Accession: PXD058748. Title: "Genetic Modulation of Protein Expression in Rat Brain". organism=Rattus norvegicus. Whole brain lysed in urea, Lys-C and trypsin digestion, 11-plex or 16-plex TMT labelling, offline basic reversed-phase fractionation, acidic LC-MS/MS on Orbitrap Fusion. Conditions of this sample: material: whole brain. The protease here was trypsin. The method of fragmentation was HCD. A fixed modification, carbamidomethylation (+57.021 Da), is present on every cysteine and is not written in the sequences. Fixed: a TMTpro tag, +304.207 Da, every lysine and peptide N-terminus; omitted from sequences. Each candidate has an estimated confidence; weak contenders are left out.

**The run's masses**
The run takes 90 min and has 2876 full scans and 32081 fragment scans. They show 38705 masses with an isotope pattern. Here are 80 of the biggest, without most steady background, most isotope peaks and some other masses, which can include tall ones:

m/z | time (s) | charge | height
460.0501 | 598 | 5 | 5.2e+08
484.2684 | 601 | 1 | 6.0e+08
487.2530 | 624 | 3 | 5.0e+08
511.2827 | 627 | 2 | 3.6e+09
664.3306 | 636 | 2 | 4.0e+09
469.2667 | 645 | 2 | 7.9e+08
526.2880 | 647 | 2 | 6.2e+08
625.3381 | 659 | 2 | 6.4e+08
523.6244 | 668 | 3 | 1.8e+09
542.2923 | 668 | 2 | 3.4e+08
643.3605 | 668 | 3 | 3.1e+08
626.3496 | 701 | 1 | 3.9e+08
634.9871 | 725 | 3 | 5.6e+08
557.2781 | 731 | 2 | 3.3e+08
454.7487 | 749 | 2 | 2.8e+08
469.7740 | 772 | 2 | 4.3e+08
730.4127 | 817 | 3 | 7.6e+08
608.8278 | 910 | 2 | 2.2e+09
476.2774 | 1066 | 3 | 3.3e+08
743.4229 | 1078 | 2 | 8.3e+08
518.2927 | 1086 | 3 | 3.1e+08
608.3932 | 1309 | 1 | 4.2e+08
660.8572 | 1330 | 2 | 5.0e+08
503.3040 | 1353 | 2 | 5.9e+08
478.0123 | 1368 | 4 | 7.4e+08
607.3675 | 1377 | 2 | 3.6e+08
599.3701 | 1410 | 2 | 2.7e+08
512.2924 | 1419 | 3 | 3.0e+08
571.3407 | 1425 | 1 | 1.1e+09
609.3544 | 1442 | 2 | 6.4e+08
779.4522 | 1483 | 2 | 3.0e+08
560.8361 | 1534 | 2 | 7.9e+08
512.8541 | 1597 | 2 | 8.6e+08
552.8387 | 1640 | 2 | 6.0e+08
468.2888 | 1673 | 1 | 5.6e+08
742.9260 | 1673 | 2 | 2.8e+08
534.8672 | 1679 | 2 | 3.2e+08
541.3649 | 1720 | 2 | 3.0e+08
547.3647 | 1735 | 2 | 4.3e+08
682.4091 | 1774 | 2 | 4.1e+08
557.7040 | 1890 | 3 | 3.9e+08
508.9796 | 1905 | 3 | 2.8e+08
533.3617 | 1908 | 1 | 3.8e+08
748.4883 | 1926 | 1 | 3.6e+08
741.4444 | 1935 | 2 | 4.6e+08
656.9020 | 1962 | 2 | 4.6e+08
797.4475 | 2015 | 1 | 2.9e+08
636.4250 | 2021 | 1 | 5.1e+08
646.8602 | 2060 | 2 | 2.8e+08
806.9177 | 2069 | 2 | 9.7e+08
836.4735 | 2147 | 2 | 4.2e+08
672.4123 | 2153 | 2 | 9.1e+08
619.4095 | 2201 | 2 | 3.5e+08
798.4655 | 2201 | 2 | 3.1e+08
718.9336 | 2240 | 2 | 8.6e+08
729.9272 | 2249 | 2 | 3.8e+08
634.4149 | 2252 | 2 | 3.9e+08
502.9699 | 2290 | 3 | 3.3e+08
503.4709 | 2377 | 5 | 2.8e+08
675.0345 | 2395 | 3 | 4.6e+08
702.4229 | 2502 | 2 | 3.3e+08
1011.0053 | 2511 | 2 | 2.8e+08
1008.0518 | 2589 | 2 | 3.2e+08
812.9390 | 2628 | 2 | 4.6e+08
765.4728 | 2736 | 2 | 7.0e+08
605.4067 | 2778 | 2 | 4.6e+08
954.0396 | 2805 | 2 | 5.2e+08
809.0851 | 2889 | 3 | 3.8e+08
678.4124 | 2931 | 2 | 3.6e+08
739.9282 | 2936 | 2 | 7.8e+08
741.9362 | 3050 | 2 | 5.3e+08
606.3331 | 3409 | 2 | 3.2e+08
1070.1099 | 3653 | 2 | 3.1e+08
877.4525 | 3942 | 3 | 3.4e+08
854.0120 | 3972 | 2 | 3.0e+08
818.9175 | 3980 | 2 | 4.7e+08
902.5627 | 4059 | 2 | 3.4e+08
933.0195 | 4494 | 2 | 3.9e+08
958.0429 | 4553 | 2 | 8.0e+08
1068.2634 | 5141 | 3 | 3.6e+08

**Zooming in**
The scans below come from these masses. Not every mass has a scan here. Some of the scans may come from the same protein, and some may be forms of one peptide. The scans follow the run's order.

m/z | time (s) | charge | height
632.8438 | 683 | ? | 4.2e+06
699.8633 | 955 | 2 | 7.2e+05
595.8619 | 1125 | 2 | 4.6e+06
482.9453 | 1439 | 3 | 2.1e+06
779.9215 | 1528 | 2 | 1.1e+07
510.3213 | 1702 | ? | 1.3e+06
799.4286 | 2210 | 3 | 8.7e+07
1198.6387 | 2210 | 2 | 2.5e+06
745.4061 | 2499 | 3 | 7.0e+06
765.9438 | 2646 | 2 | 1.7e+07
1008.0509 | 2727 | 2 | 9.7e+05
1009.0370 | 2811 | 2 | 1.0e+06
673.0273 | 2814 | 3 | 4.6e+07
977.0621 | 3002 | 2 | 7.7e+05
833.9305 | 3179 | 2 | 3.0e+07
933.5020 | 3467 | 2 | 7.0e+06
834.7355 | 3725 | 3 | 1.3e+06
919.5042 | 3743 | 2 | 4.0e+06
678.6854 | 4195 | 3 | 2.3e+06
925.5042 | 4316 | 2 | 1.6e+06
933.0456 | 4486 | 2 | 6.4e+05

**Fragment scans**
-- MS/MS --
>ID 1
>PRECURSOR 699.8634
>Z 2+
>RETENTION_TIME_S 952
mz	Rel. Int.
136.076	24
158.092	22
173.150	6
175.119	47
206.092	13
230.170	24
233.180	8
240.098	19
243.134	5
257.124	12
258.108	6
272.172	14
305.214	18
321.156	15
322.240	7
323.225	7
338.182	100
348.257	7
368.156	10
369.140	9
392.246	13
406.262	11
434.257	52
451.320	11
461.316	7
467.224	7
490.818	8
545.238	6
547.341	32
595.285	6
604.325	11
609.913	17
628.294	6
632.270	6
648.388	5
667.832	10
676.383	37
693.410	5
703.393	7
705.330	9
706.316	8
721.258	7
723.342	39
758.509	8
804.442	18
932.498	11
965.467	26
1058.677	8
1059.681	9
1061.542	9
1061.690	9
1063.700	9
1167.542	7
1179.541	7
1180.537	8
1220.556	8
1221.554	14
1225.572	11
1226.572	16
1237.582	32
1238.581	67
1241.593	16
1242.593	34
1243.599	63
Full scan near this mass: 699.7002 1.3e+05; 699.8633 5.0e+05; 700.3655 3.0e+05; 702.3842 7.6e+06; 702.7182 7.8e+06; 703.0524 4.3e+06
Proposed sequence: ELEQQEYR
P(correct): 99%
From: RCG26366 (Dnaaf9, A6HQB0)
Peak labels:
175.119,y(1) +R
338.182,y(2) +Y
467.224,y(3) +E
595.285,y(4) +Q
723.342,y(5) +Q
965.467,y(7) +LE
434.257,b(1) +E
547.341,b(2) +L
676.383,b(3) +E
804.442,b(4) +Q
932.498,b(5) +Q
1061.542,b(6) +E
158.092,y(1)-NH3
321.156,y(2)-NH3
705.330,y(5)-H2O
706.316,y(5)-NH3
406.262,a(1)
648.388,a(3)
240.098,int EQ-H2O
243.134,int LE
257.124,int QQ
258.108,int EQ
136.076,Y immonium
305.214,tag ion

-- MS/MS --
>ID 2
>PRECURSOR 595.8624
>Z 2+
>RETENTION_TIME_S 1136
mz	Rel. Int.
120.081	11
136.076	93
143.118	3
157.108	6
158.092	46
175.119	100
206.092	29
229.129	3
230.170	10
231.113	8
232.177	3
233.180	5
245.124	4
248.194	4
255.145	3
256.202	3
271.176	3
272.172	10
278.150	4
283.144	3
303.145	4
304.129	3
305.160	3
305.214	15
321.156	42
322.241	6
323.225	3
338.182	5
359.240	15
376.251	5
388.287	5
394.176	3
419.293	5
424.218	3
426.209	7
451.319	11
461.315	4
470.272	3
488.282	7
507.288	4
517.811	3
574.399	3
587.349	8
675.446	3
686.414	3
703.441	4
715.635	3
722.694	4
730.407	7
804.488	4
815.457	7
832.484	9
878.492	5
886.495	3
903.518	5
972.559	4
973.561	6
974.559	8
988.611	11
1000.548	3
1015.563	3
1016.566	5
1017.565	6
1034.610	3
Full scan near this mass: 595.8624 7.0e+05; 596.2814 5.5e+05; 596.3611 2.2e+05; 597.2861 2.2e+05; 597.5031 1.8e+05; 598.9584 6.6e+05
Proposed sequence: RLEEALR
P(correct): 90%
Competing matches: RLEEAIR 5%
From: Spectrin beta chain, non-erythrocytic 2 (Sptbn2, Q9QWN8) (or a close relative)
Peak labels (best match):
175.119,y(1) +R
359.240,y(3) +AL
488.282,y(4) +E
730.407,y(6) +LE
461.315,b(1) +R
574.399,b(2) +L
703.441,b(3) +E
832.484,b(4) +E
903.518,b(5) +A
157.108,y(1)-H2O
158.092,y(1)-NH3
271.176,y(2)-NH3
470.272,y(4)-H2O
686.414,b(3)-NH3
815.457,b(4)-NH3
886.495,b(5)-NH3
675.446,a(3)
804.488,a(4)
587.349,parent-NH3 2+
305.214,tag ion

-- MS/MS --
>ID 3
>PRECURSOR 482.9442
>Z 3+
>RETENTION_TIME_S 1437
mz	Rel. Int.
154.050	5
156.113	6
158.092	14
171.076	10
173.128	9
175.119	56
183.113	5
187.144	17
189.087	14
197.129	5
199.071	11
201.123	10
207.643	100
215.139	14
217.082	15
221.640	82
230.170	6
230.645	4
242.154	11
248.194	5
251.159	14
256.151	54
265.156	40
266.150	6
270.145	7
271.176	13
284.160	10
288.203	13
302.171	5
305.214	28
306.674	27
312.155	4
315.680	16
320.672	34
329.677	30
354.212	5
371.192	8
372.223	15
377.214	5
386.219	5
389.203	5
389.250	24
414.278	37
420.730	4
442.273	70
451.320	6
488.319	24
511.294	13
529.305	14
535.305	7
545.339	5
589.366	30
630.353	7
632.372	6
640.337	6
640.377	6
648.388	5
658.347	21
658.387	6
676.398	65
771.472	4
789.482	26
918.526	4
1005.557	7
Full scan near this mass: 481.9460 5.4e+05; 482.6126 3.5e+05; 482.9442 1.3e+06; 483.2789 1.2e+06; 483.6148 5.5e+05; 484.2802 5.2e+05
Proposed sequence: HSELSTVTLR
P(correct): 99%
From: Astrotactin-2 (Astn2, A0A096MK06)
Peak labels:
175.119,y(1) +R
288.203,y(2) +L
389.250,y(3) +T
488.319,y(4) +V
589.366,y(5) +T
676.398,y(6) +S
789.482,y(7) +L
918.526,y(8) +E
1005.557,y(9) +S
442.273,b(1) +H
221.640,b(1) 2+
529.305,b(2) +S
265.156,b(2) 2+
658.347,b(3) +E
329.677,b(3) 2+
386.219,b(4) 2+ +L
158.092,y(1)-NH3
271.176,y(2)-NH3
372.223,y(3)-NH3
658.387,y(6)-H2O
771.472,y(7)-H2O
511.294,b(2)-H2O
256.151,b(2)-H2O 2+
640.337,b(3)-H2O
320.672,b(3)-H2O 2+
377.214,b(4)-H2O 2+
420.730,b(5)-H2O 2+
414.278,a(1)
630.353,a(3)
171.076,int ST-H2O
173.128,int LS-CO
183.113,int LS-H2O
187.144,int TL-CO
189.087,int ST
197.129,int TL-H2O
199.071,int SE-H2O
201.123,int LS
215.139,int TL
217.082,int SE
284.160,int LST-H2O
302.171,int LST
389.203,int STVT
305.214,tag ion

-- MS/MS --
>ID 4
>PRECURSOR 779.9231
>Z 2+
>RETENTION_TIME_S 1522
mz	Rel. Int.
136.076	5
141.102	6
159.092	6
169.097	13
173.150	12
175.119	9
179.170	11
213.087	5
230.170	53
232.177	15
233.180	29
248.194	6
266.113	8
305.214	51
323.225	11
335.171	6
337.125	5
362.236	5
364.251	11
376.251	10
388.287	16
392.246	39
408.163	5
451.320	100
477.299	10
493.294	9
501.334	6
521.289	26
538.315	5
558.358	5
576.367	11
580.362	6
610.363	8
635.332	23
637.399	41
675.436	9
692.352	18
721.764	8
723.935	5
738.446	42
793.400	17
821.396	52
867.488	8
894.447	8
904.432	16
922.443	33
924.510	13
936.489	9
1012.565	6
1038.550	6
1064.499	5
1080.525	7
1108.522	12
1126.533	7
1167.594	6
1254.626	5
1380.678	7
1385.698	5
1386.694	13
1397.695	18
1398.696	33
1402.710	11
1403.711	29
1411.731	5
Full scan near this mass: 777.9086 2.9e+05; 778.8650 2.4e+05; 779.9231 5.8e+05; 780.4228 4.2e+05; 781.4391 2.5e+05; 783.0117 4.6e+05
Proposed sequence: SENGETWK
P(correct): 99%
From: Ankyrin-3 (Ank3, O70511)
Peak labels:
451.320,y(1) +K
637.399,y(2) +W
738.446,y(3) +T
867.488,y(4) +E
924.510,y(5) +G
1038.550,y(6) +N
1167.594,y(7) +E
392.246,b(1) +S
521.289,b(2) +E
635.332,b(3) +N
692.352,b(4) +G
821.396,b(5) +E
922.443,b(6) +T
1108.522,b(7) +W
904.432,b(6)-H2O
364.251,a(1)
493.294,a(2)
793.400,a(5)
894.447,a(6)
1080.525,a(7)
159.092,W immonium
305.214,tag ion

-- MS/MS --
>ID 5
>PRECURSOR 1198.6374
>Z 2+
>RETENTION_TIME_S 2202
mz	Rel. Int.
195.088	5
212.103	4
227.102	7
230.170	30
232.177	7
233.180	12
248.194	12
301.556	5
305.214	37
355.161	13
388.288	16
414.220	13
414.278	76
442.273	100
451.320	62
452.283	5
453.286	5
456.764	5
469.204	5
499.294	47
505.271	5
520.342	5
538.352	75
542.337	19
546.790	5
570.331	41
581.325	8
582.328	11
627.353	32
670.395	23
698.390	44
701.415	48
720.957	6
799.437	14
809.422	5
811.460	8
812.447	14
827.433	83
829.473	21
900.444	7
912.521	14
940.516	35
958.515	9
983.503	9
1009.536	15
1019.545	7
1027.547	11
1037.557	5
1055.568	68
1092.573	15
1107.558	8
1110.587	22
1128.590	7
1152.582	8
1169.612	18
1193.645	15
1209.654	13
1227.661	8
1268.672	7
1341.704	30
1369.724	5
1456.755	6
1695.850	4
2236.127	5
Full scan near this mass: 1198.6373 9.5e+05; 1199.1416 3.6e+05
Proposed sequence: HGAGAEISTVNPEQYSK
P(correct): 99%
From: Phosphatidylinositol 5-phosphate 4-kinase type-2 beta (Pip4k2b, O88377) (or a close relative)
Peak labels:
451.320,y(1) +K
538.352,y(2) +S
701.415,y(3) +Y
829.473,y(4) +Q
958.515,y(5) +E
1055.568,y(6) +P
1169.612,y(7) +N
1268.672,y(8) +V
1369.724,y(9) +T
1456.755,y(10) +S
442.273,b(1) +H
499.294,b(2) +G
570.331,b(3) +A
627.353,b(4) +G
698.390,b(5) +A
827.433,b(6) +E
940.516,b(7) +I
1027.547,b(8) +S
1128.590,b(9) +T
1227.661,b(10) +V
1341.704,b(11) +N
1695.850,b(14) +PEQ
520.342,y(2)-H2O
811.460,y(4)-H2O
812.447,y(4)-NH3
1037.557,y(6)-H2O
1152.582,y(7)-NH3
809.422,b(6)-H2O
1009.536,b(8)-H2O
505.271,b(8)-H2O 2+
1110.587,b(9)-H2O
1209.654,b(10)-H2O
414.278,a(1)
542.337,a(3)
670.395,a(5)
799.437,a(6)
912.521,a(7)
212.103,int NP
227.102,int PE
355.161,int PEQ
469.204,int NPEQ
305.214,tag ion

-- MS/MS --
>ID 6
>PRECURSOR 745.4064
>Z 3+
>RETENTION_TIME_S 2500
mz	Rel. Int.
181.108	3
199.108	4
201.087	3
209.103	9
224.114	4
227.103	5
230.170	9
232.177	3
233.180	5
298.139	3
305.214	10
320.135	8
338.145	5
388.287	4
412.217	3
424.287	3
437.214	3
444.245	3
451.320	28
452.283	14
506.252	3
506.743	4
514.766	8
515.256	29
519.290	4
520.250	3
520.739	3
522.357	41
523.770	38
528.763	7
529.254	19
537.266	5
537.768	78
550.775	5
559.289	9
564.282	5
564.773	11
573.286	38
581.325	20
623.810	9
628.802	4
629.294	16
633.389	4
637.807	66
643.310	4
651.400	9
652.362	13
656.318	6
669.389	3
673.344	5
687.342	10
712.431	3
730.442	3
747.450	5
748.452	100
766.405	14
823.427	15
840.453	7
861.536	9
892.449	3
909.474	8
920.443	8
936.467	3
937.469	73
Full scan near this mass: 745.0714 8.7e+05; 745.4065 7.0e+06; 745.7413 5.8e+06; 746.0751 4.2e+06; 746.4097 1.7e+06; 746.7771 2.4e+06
Proposed sequence: FEANGNHAEVIPEAK
P(correct): 99%
From: Ankyrin-3 (Ank3, O70511)
Peak labels:
451.320,y(1) +K
522.357,y(2) +A
651.400,y(3) +E
748.452,y(4) +P
861.536,y(5) +I
452.283,b(1) +F
581.325,b(2) +E
652.362,b(3) +A
766.405,b(4) +N
823.427,b(5) +G
937.469,b(6) +N
537.768,b(7) 2+ +H
573.286,b(8) 2+ +A
637.807,b(9) 2+ +E
687.342,b(10) 2+ +V
892.449,b(14) 2+
633.389,y(3)-H2O
730.442,y(4)-H2O
920.443,b(6)-NH3
528.763,b(7)-H2O 2+
529.254,b(7)-NH3 2+
564.282,b(8)-H2O 2+
564.773,b(8)-NH3 2+
628.802,b(9)-H2O 2+
629.294,b(9)-NH3 2+
424.287,a(1)
909.474,a(6)
181.108,int HA-CO
199.108,int PE-CO
201.087,int EA
209.103,int HA
227.103,int PE
298.139,int PEA
320.135,int HAE-H2O
338.145,int HAE
437.214,int HAEV
305.214,tag ion

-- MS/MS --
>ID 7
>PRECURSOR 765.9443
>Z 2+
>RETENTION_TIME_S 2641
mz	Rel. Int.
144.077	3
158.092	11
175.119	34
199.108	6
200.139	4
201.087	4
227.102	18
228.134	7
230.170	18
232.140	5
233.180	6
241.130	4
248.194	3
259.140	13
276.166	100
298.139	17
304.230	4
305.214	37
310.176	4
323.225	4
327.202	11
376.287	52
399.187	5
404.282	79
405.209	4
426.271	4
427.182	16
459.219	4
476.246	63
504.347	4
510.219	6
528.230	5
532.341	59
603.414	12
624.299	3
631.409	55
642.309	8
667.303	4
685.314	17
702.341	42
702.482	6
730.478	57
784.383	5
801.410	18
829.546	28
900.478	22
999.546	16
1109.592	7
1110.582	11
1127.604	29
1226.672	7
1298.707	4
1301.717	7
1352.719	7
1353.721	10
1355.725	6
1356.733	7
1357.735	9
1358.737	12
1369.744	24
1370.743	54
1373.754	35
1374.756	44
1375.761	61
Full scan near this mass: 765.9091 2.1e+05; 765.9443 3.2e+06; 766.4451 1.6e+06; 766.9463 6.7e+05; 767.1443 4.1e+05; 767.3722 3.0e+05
Proposed sequence: VQVVVPEAETR
P(correct): 99%
From: Nodal modulator 1 (Nomo1, D3ZSA9)
Peak labels:
175.119,y(1) +R
276.166,y(2) +T
405.209,y(3) +E
476.246,y(4) +A
702.341,y(6) +PE
801.410,y(7) +V
900.478,y(8) +V
999.546,y(9) +V
1127.604,y(10) +Q
404.282,b(1) +V
532.341,b(2) +Q
631.409,b(3) +V
730.478,b(4) +V
829.546,b(5) +V
158.092,y(1)-NH3
259.140,y(2)-NH3
459.219,y(4)-NH3
685.314,y(6)-NH3
784.383,y(7)-NH3
1109.592,y(10)-H2O
1110.582,y(10)-NH3
376.287,a(1)
504.347,a(2)
603.414,a(3)
702.482,a(4)
199.108,int PE-CO
200.139,int QV-CO
201.087,int EA
227.102,int PE
228.134,int QV
298.139,int PEA
327.202,int QVV
426.271,int QVVV
427.182,int PEAE
528.230,int PEAET
305.214,tag ion

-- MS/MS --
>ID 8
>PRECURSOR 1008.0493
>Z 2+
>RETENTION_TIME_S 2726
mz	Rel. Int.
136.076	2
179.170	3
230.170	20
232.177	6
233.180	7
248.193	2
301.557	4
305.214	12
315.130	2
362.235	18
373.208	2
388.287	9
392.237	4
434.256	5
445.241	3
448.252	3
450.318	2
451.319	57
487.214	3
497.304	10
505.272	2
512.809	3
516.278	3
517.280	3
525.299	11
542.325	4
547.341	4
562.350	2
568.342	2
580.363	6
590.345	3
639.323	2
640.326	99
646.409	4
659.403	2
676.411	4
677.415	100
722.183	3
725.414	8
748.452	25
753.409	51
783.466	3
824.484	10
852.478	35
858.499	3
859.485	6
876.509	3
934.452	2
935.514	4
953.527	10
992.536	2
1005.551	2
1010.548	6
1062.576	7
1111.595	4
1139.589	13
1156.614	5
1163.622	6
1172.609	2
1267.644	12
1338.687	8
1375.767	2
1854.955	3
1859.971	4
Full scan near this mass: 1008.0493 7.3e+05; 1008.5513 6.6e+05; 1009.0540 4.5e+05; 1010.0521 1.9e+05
Proposed sequence: GYDLVTGEQAPEK
P(correct): 99%
From: Astrotactin-2 (Astn2, A0A096MK06)
Peak labels:
451.319,y(1) +K
580.363,y(2) +E
677.415,y(3) +P
748.452,y(4) +A
876.509,y(5) +Q
1005.551,y(6) +E
1062.576,y(7) +G
1163.622,y(8) +T
1375.767,y(10) +LV
362.235,b(1) +G
525.299,b(2) +Y
640.326,b(3) +D
753.409,b(4) +L
852.478,b(5) +V
953.527,b(6) +T
1010.548,b(7) +G
1139.589,b(8) +E
1267.644,b(9) +Q
1338.687,b(10) +A
562.350,y(2)-H2O
659.403,y(3)-H2O
858.499,y(5)-H2O
859.485,y(5)-NH3
935.514,b(6)-H2O
992.536,b(7)-H2O
497.304,a(2)
725.414,a(4)
824.484,a(5)
1111.595,a(8)
315.130,int GEQ
136.076,Y immonium
305.214,tag ion

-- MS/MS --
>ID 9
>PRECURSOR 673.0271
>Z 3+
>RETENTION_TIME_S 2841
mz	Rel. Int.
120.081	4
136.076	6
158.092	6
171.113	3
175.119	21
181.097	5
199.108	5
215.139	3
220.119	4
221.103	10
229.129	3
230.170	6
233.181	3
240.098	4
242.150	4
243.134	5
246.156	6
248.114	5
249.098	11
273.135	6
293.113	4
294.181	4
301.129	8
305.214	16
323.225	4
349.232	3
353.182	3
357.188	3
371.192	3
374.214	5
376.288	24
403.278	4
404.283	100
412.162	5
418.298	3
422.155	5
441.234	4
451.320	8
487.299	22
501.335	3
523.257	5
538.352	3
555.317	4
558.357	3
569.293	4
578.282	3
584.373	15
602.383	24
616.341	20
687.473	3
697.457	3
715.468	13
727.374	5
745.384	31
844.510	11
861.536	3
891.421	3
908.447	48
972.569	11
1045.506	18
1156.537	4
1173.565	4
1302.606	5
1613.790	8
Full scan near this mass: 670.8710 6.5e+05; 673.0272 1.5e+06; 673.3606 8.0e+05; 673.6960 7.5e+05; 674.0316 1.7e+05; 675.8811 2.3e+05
Proposed sequence: VPTLEQHYEELQAR
P(correct): 99%
From: Spectrin beta chain, non-erythrocytic 2 (Sptbn2, Q9QWN8)
Peak labels:
175.119,y(1) +R
246.156,y(2) +A
374.214,y(3) +Q
487.299,y(4) +L
616.341,y(5) +E
745.384,y(6) +E
908.447,y(7) +Y
1045.506,y(8) +H
523.257,y(8) 2+
1173.565,y(9) +Q
1302.606,y(10) +E
1613.790,y(13) +PTL
404.283,b(1) +V
501.335,b(2) +P
602.383,b(3) +T
715.468,b(4) +L
844.510,b(5) +E
972.569,b(6) +Q
555.317,b(7) 2+ +H
158.092,y(1)-NH3
229.129,y(2)-NH3
357.188,y(3)-NH3
727.374,y(6)-H2O
891.421,y(7)-NH3
1156.537,y(9)-NH3
578.282,y(9)-H2O 2+
584.373,b(3)-H2O
697.457,b(4)-H2O
376.288,a(1)
687.473,a(4)
171.113,int PT-CO
181.097,int PT-H2O
199.108,int PT
215.139,int TL
242.150,int LQ
243.134,int LE
273.135,int HY-CO
293.113,int YE
301.129,int HY
353.182,int LEQ-H2O
371.192,int LEQ
422.155,int YEE
441.234,int PTLE
569.293,int PTLEQ
136.076,Y immonium
305.214,tag ion

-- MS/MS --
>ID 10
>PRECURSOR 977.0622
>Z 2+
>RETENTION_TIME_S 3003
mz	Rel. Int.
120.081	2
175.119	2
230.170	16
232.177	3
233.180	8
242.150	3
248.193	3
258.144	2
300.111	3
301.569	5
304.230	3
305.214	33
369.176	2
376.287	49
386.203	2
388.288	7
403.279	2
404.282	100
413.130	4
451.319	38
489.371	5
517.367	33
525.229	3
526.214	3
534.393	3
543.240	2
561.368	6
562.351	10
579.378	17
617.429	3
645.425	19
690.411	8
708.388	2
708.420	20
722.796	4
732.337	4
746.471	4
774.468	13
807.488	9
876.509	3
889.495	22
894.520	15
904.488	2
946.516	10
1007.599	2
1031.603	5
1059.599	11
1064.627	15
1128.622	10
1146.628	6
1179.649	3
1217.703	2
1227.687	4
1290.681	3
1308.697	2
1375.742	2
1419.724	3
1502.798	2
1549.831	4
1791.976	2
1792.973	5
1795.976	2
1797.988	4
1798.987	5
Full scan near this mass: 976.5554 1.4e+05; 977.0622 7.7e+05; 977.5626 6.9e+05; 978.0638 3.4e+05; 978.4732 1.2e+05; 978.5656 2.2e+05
Proposed sequence: VIQEDGLSVEQK
P(correct): 99%
From: RCG26366 (Dnaaf9, A6HQB0)
Peak labels:
451.319,y(1) +K
579.378,y(2) +Q
708.420,y(3) +E
807.488,y(4) +V
894.520,y(5) +S
1007.599,y(6) +L
1064.627,y(7) +G
1179.649,y(8) +D
1308.697,y(9) +E
1549.831,y(11) +IQ
404.282,b(1) +V
517.367,b(2) +I
645.425,b(3) +Q
774.468,b(4) +E
889.495,b(5) +D
946.516,b(6) +G
1059.599,b(7) +L
1146.628,b(8) +S
1502.798,b(11) +VEQ
561.368,y(2)-H2O
562.351,y(2)-NH3
690.411,y(3)-H2O
876.509,y(5)-H2O
1290.681,y(9)-H2O
1419.724,y(10)-NH3
1128.622,b(8)-H2O
1227.687,b(9)-H2O
376.287,a(1)
489.371,a(2)
617.429,a(3)
746.471,a(4)
1031.603,a(7)
242.150,int IQ
258.144,int GLS
305.214,tag ion

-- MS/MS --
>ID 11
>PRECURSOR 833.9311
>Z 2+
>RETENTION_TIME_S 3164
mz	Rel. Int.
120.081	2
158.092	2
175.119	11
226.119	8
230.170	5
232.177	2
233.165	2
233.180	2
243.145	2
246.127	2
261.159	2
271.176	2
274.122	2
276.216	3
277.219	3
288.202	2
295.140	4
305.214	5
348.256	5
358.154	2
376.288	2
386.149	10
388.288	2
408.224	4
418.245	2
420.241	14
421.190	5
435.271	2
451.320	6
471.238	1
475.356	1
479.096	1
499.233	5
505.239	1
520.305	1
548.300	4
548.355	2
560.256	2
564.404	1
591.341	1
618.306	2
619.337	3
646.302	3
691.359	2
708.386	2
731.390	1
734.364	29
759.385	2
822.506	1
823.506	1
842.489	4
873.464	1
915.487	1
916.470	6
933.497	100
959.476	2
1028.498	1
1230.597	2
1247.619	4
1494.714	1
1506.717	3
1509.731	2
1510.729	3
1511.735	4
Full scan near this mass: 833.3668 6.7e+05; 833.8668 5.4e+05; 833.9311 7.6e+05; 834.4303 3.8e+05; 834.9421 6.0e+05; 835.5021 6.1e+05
Proposed sequence: DQADPQCLFLR
P(correct): 99%
From: Spectrin beta chain, non-erythrocytic 2 (Sptbn2, Q9QWN8)
Peak labels:
175.119,y(1) +R
288.202,y(2) +L
435.271,y(3) +F
548.355,y(4) +L
708.386,y(5) +C
933.497,y(7) +PQ
1247.619,y(10) +QAD
420.241,b(1) +D
548.300,b(2) +Q
619.337,b(3) +A
734.364,b(4) +D
959.476,b(6) +PQ
158.092,y(1)-NH3
271.176,y(2)-NH3
418.245,y(3)-NH3
691.359,y(5)-NH3
916.470,y(7)-NH3
1230.597,y(10)-NH3
520.305,a(2)
591.341,a(3)
226.119,int PQ
233.165,int LF-CO
246.127,int CL-CO
261.159,int LF
274.122,int CL
386.149,int PQC
421.190,int CLF
499.233,int PQCL
646.302,int PQCLF
759.385,int PQCLFL
120.081,F immonium
305.214,tag ion

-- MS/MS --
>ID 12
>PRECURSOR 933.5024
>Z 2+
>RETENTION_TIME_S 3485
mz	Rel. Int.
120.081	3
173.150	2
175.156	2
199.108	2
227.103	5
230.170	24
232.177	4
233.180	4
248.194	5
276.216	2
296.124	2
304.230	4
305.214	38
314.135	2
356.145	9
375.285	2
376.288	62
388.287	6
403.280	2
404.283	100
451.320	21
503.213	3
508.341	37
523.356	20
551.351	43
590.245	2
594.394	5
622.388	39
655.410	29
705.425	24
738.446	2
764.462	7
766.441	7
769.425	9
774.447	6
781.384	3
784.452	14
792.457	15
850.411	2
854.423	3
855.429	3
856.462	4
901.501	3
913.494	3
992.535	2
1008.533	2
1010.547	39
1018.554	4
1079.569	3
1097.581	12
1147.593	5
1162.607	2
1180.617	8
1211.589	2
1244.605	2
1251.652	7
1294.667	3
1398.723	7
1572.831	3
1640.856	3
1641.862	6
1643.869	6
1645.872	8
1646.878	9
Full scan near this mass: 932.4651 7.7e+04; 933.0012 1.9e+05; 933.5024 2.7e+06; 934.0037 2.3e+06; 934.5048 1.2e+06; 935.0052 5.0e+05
Proposed sequence: VFAM[+15.9949]SPEEFGK
P(correct): 99%
From: Dematin actin binding protein (Dmtn, A0A8I6AT61)
Peak labels:
451.320,y(1) +K
508.341,y(2) +G
655.410,y(3) +F
784.452,y(4) +E
913.494,y(5) +E
1010.547,y(6) +P
1097.581,y(7) +S
1244.605,y(8) +M[+15.9949]
404.283,b(1) +V
551.351,b(2) +F
622.388,b(3) +A
769.425,b(4) +M[+15.9949]
856.462,b(5) +S
1211.589,b(8) +PEE
766.441,y(4)-H2O
992.535,y(6)-H2O
1079.569,y(7)-H2O
1180.617,y(8)-CH4SO
1251.652,y(9)-CH4SO
1398.723,y(10)-CH4SO
705.425,b(4)-CH4SO
792.457,b(5)-CH4SO
1018.554,b(7)-CH4SO
1147.593,b(8)-CH4SO
1294.667,b(9)-CH4SO
376.288,a(1)
523.356,a(2)
594.394,a(3)
901.501,parent-CH4SO 2+
199.108,int PE-CO
227.103,int PE
296.124,int SPE-H2O
314.135,int SPE
356.145,int PEE
503.213,int PEEF
120.081,F immonium
305.214,tag ion

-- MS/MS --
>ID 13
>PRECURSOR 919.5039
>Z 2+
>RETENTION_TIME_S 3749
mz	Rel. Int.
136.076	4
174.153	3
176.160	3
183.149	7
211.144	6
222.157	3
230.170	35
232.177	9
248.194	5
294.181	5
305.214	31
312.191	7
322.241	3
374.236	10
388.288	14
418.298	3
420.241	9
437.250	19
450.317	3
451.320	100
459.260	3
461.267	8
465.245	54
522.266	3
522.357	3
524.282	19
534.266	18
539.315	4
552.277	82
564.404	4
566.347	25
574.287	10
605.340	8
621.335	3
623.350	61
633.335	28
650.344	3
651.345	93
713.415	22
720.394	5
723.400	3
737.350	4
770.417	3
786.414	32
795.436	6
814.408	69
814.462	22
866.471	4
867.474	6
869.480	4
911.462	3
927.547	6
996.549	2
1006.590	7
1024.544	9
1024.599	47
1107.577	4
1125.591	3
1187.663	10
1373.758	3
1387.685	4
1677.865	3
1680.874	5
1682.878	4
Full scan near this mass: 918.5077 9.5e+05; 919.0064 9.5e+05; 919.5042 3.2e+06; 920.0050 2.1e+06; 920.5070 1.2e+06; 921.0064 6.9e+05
Proposed sequence: CSVYPLTFDK
P(correct): 99%
From: Guanine nucleotide-binding protein subunit beta-5 (Gnb5, P62882)
Peak labels:
451.320,y(1) +K
566.347,y(2) +D
713.415,y(3) +F
814.462,y(4) +T
927.547,y(5) +L
1024.599,y(6) +P
1187.663,y(7) +Y
1373.758,y(9) +SV
465.245,b(1) +C
552.277,b(2) +S
651.345,b(3) +V
814.408,b(4) +Y
911.462,b(5) +P
1024.544,b(6) +L
1125.591,b(7) +T
1387.685,b(9) +FD
1006.590,y(6)-H2O
534.266,b(2)-H2O
633.335,b(3)-H2O
1107.577,b(7)-H2O
437.250,a(1)
524.282,a(2)
623.350,a(3)
786.414,a(4)
996.549,a(6)
183.149,int PL-CO
211.144,int PL
294.181,int PLT-H2O
312.191,int PLT
459.260,int PLTF
574.287,int PLTFD
136.076,Y immonium
305.214,tag ion

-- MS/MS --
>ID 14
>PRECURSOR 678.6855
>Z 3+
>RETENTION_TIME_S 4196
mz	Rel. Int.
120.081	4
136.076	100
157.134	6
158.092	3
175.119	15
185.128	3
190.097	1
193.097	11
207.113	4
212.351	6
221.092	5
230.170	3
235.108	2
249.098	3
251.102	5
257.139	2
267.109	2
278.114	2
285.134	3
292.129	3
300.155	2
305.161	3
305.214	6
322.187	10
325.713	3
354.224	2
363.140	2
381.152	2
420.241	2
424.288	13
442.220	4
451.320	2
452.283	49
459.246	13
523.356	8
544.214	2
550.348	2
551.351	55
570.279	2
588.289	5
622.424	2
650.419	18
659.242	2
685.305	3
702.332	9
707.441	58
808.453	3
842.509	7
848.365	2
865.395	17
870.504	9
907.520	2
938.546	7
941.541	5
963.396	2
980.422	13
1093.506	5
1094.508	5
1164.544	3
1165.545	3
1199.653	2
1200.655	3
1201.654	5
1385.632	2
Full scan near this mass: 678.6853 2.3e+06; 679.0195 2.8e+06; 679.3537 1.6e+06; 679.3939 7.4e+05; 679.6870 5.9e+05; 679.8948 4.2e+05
Proposed sequence: FVVGYALDYNEHFR
P(correct): 99%
From: Hypoxanthine-guanine phosphoribosyltransferase (Hprt1, P27605)
Peak labels:
175.119,y(1) +R
322.187,y(2) +F
459.246,y(3) +H
588.289,y(4) +E
702.332,y(5) +N
865.395,y(6) +Y
980.422,y(7) +D
1093.506,y(8) +L
1164.544,y(9) +A
452.283,b(1) +F
551.351,b(2) +V
650.419,b(3) +V
707.441,b(4) +G
870.504,b(5) +Y
941.541,b(6) +A
158.092,y(1)-NH3
305.161,y(2)-NH3
442.220,y(3)-NH3
570.279,y(4)-H2O
685.305,y(5)-NH3
848.365,y(6)-NH3
963.396,y(7)-NH3
424.288,a(1)
523.356,a(2)
622.424,a(3)
842.509,a(5)
157.134,int AL-CO
185.128,int AL
193.097,int GY-CO
207.113,int YA-CO
221.092,int GY
235.108,int YA
249.098,int EH-H2O
257.139,int HF-CO
267.109,int EH
278.114,int YN
285.134,int HF
292.129,int GYA
300.155,int ALD
363.140,int NEH-H2O
381.152,int NEH
544.214,int YNEH
120.081,F immonium
136.076,Y immonium
305.214,tag ion
1094.508,y(8) isotope
1165.545,y(9) isotope

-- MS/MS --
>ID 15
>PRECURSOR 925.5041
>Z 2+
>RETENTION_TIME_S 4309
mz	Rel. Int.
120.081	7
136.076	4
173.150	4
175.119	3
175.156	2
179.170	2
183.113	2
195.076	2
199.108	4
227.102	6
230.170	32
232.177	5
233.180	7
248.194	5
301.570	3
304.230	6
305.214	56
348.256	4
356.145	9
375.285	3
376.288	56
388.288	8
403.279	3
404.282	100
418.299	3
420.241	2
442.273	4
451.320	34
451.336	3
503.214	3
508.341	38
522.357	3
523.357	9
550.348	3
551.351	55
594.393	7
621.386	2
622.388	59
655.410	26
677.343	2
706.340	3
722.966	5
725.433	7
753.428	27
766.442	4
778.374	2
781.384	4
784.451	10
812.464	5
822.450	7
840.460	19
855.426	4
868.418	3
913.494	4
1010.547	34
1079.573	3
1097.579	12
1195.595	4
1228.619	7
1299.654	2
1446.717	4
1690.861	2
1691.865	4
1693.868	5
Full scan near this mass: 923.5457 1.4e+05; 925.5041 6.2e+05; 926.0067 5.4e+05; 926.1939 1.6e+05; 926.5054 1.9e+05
Relative to scan 12, this peptide measures about 16.00 Da lighter. The peaks in common include scan 12's b(3), y(1), y(2), y(3), y(4), y(5), y(6) and y(7). Shifted by that mass: that scan's b(4) to 753.428, b(5) to 840.460, b(8) to 1195.595, y(8) to 1228.619.
Proposed sequence: VFAMSPEEFGK
P(correct): 99%
From: Dematin actin binding protein (Dmtn, A0A8I6AT61)
Peak labels:
451.320,y(1) +K
508.341,y(2) +G
655.410,y(3) +F
784.451,y(4) +E
913.494,y(5) +E
1010.547,y(6) +P
1097.579,y(7) +S
1228.619,y(8) +M
1299.654,y(9) +A
1446.717,y(10) +F
404.282,b(1) +V
551.351,b(2) +F
622.388,b(3) +A
753.428,b(4) +M
840.460,b(5) +S
1195.595,b(8) +PEE
766.442,y(4)-H2O
1079.573,y(7)-H2O
822.450,b(5)-H2O
376.288,a(1)
523.357,a(2)
594.393,a(3)
725.433,a(4)
812.464,a(5)
199.108,int PE-CO
227.102,int PE
356.145,int PEE
503.214,int PEEF
120.081,F immonium
305.214,tag ion

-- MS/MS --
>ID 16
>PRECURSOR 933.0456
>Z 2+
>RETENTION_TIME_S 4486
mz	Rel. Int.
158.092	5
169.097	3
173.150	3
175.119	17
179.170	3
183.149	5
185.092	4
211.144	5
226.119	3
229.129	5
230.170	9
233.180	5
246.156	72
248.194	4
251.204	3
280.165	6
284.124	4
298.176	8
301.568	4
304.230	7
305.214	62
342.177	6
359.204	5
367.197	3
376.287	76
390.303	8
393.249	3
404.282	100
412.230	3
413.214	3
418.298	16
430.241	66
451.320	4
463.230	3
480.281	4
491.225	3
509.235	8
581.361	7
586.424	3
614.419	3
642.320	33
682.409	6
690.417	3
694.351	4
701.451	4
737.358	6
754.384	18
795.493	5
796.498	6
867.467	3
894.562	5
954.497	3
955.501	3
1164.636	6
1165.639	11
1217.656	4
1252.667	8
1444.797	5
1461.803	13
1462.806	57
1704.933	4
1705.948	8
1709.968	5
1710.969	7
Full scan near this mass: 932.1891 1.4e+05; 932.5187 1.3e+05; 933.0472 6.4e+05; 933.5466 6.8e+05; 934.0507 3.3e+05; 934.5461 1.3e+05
Proposed sequence: VPLSPLSLPAGPADAR
P(correct): 99%
From: CREB-regulated transcription coactivator 2 (Crtc2, Q3LRZ1)
Peak labels:
175.119,y(1) +R
246.156,y(2) +A
754.384,y(8)
867.467,y(9) +L
954.497,y(10) +S
1164.636,y(12) +PL
1461.803,y(15) +PLS
404.282,b(1) +V
614.419,b(3) +PL
701.451,b(4) +S
158.092,y(1)-NH3
229.129,y(2)-NH3
737.358,y(8)-NH3
376.287,a(1)
586.424,a(3)
169.097,int PA
183.149,int PL-CO
185.092,int SP
211.144,int PL
226.119,int PAG
280.165,int PLS-H2O
284.124,int PAD
298.176,int PLS
509.235,int PAGPAD
305.214,tag ion
955.501,y(10) isotope
Further peaks fit a co-eluting peptide: LYTLVLTDPDAPSR (2+, m/z 933.02): y(3) 359.204, y(4) 430.241, b(2) 581.361, y(6) 642.320, b(3) 682.409, b(4) 795.493, b(5) 894.562

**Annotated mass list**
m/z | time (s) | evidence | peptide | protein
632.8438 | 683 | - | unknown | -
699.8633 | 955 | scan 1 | ELEQQEYR | Dnaaf9
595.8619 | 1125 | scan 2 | RLEEALR | Sptbn2 (or a close relative)
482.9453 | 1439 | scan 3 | HSELSTVTLR | Astn2
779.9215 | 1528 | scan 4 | SENGETWK | Ank3
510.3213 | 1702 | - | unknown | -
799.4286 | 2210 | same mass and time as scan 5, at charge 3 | HGAGAEISTVNPEQYSK | Pip4k2b (or a close relative)
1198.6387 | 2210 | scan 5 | HGAGAEISTVNPEQYSK | Pip4k2b (or a close relative)
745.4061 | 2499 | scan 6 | FEANGNHAEVIPEAK | Ank3
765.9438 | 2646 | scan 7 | VQVVVPEAETR | Nomo1
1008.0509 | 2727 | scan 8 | GYDLVTGEQAPEK | Astn2
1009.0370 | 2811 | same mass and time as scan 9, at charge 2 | VPTLEQHYEELQAR | Sptbn2
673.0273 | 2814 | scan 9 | VPTLEQHYEELQAR | Sptbn2
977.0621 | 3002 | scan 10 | VIQEDGLSVEQK | Dnaaf9
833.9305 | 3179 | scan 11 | DQADPQCLFLR | Sptbn2
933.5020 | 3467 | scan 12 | VFAM[+15.9949]SPEEFGK | Dmtn
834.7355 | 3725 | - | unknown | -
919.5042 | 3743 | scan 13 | CSVYPLTFDK | Gnb5
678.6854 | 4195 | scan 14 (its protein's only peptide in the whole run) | FVVGYALDYNEHFR | Hprt1 (rests on one peptide)
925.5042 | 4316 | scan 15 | VFAMSPEEFGK | Dmtn
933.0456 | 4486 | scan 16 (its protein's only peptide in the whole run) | VPLSPLSLPAGPADAR | Crtc2 (rests on one peptide)

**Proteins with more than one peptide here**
- Scans 1 and 10: 2 peptides of RCG26366 (Dnaaf9, A6HQB0). These scans cover residues 660-671 and 1161-1168 of its 1175 residues.
- Scans 2, 9 and 11: 3 peptides of Spectrin beta chain, non-erythrocytic 2 (Sptbn2, Q9QWN8). These scans cover residues 827-840, 1134-1144 and 1583-1589 of its 2388 residues. 1 of the peptides could also come from a close relative.
- Scans 3 and 8: 2 peptides of Astrotactin-2 (Astn2, A0A096MK06). These scans cover residues 584-596 and 1193-1202 of its 1354 residues.
- Scans 4 and 6: 2 peptides of Ankyrin-3 (Ank3, O70511). These scans cover residues 1090-1097 and 2494-2508 of its 2622 residues.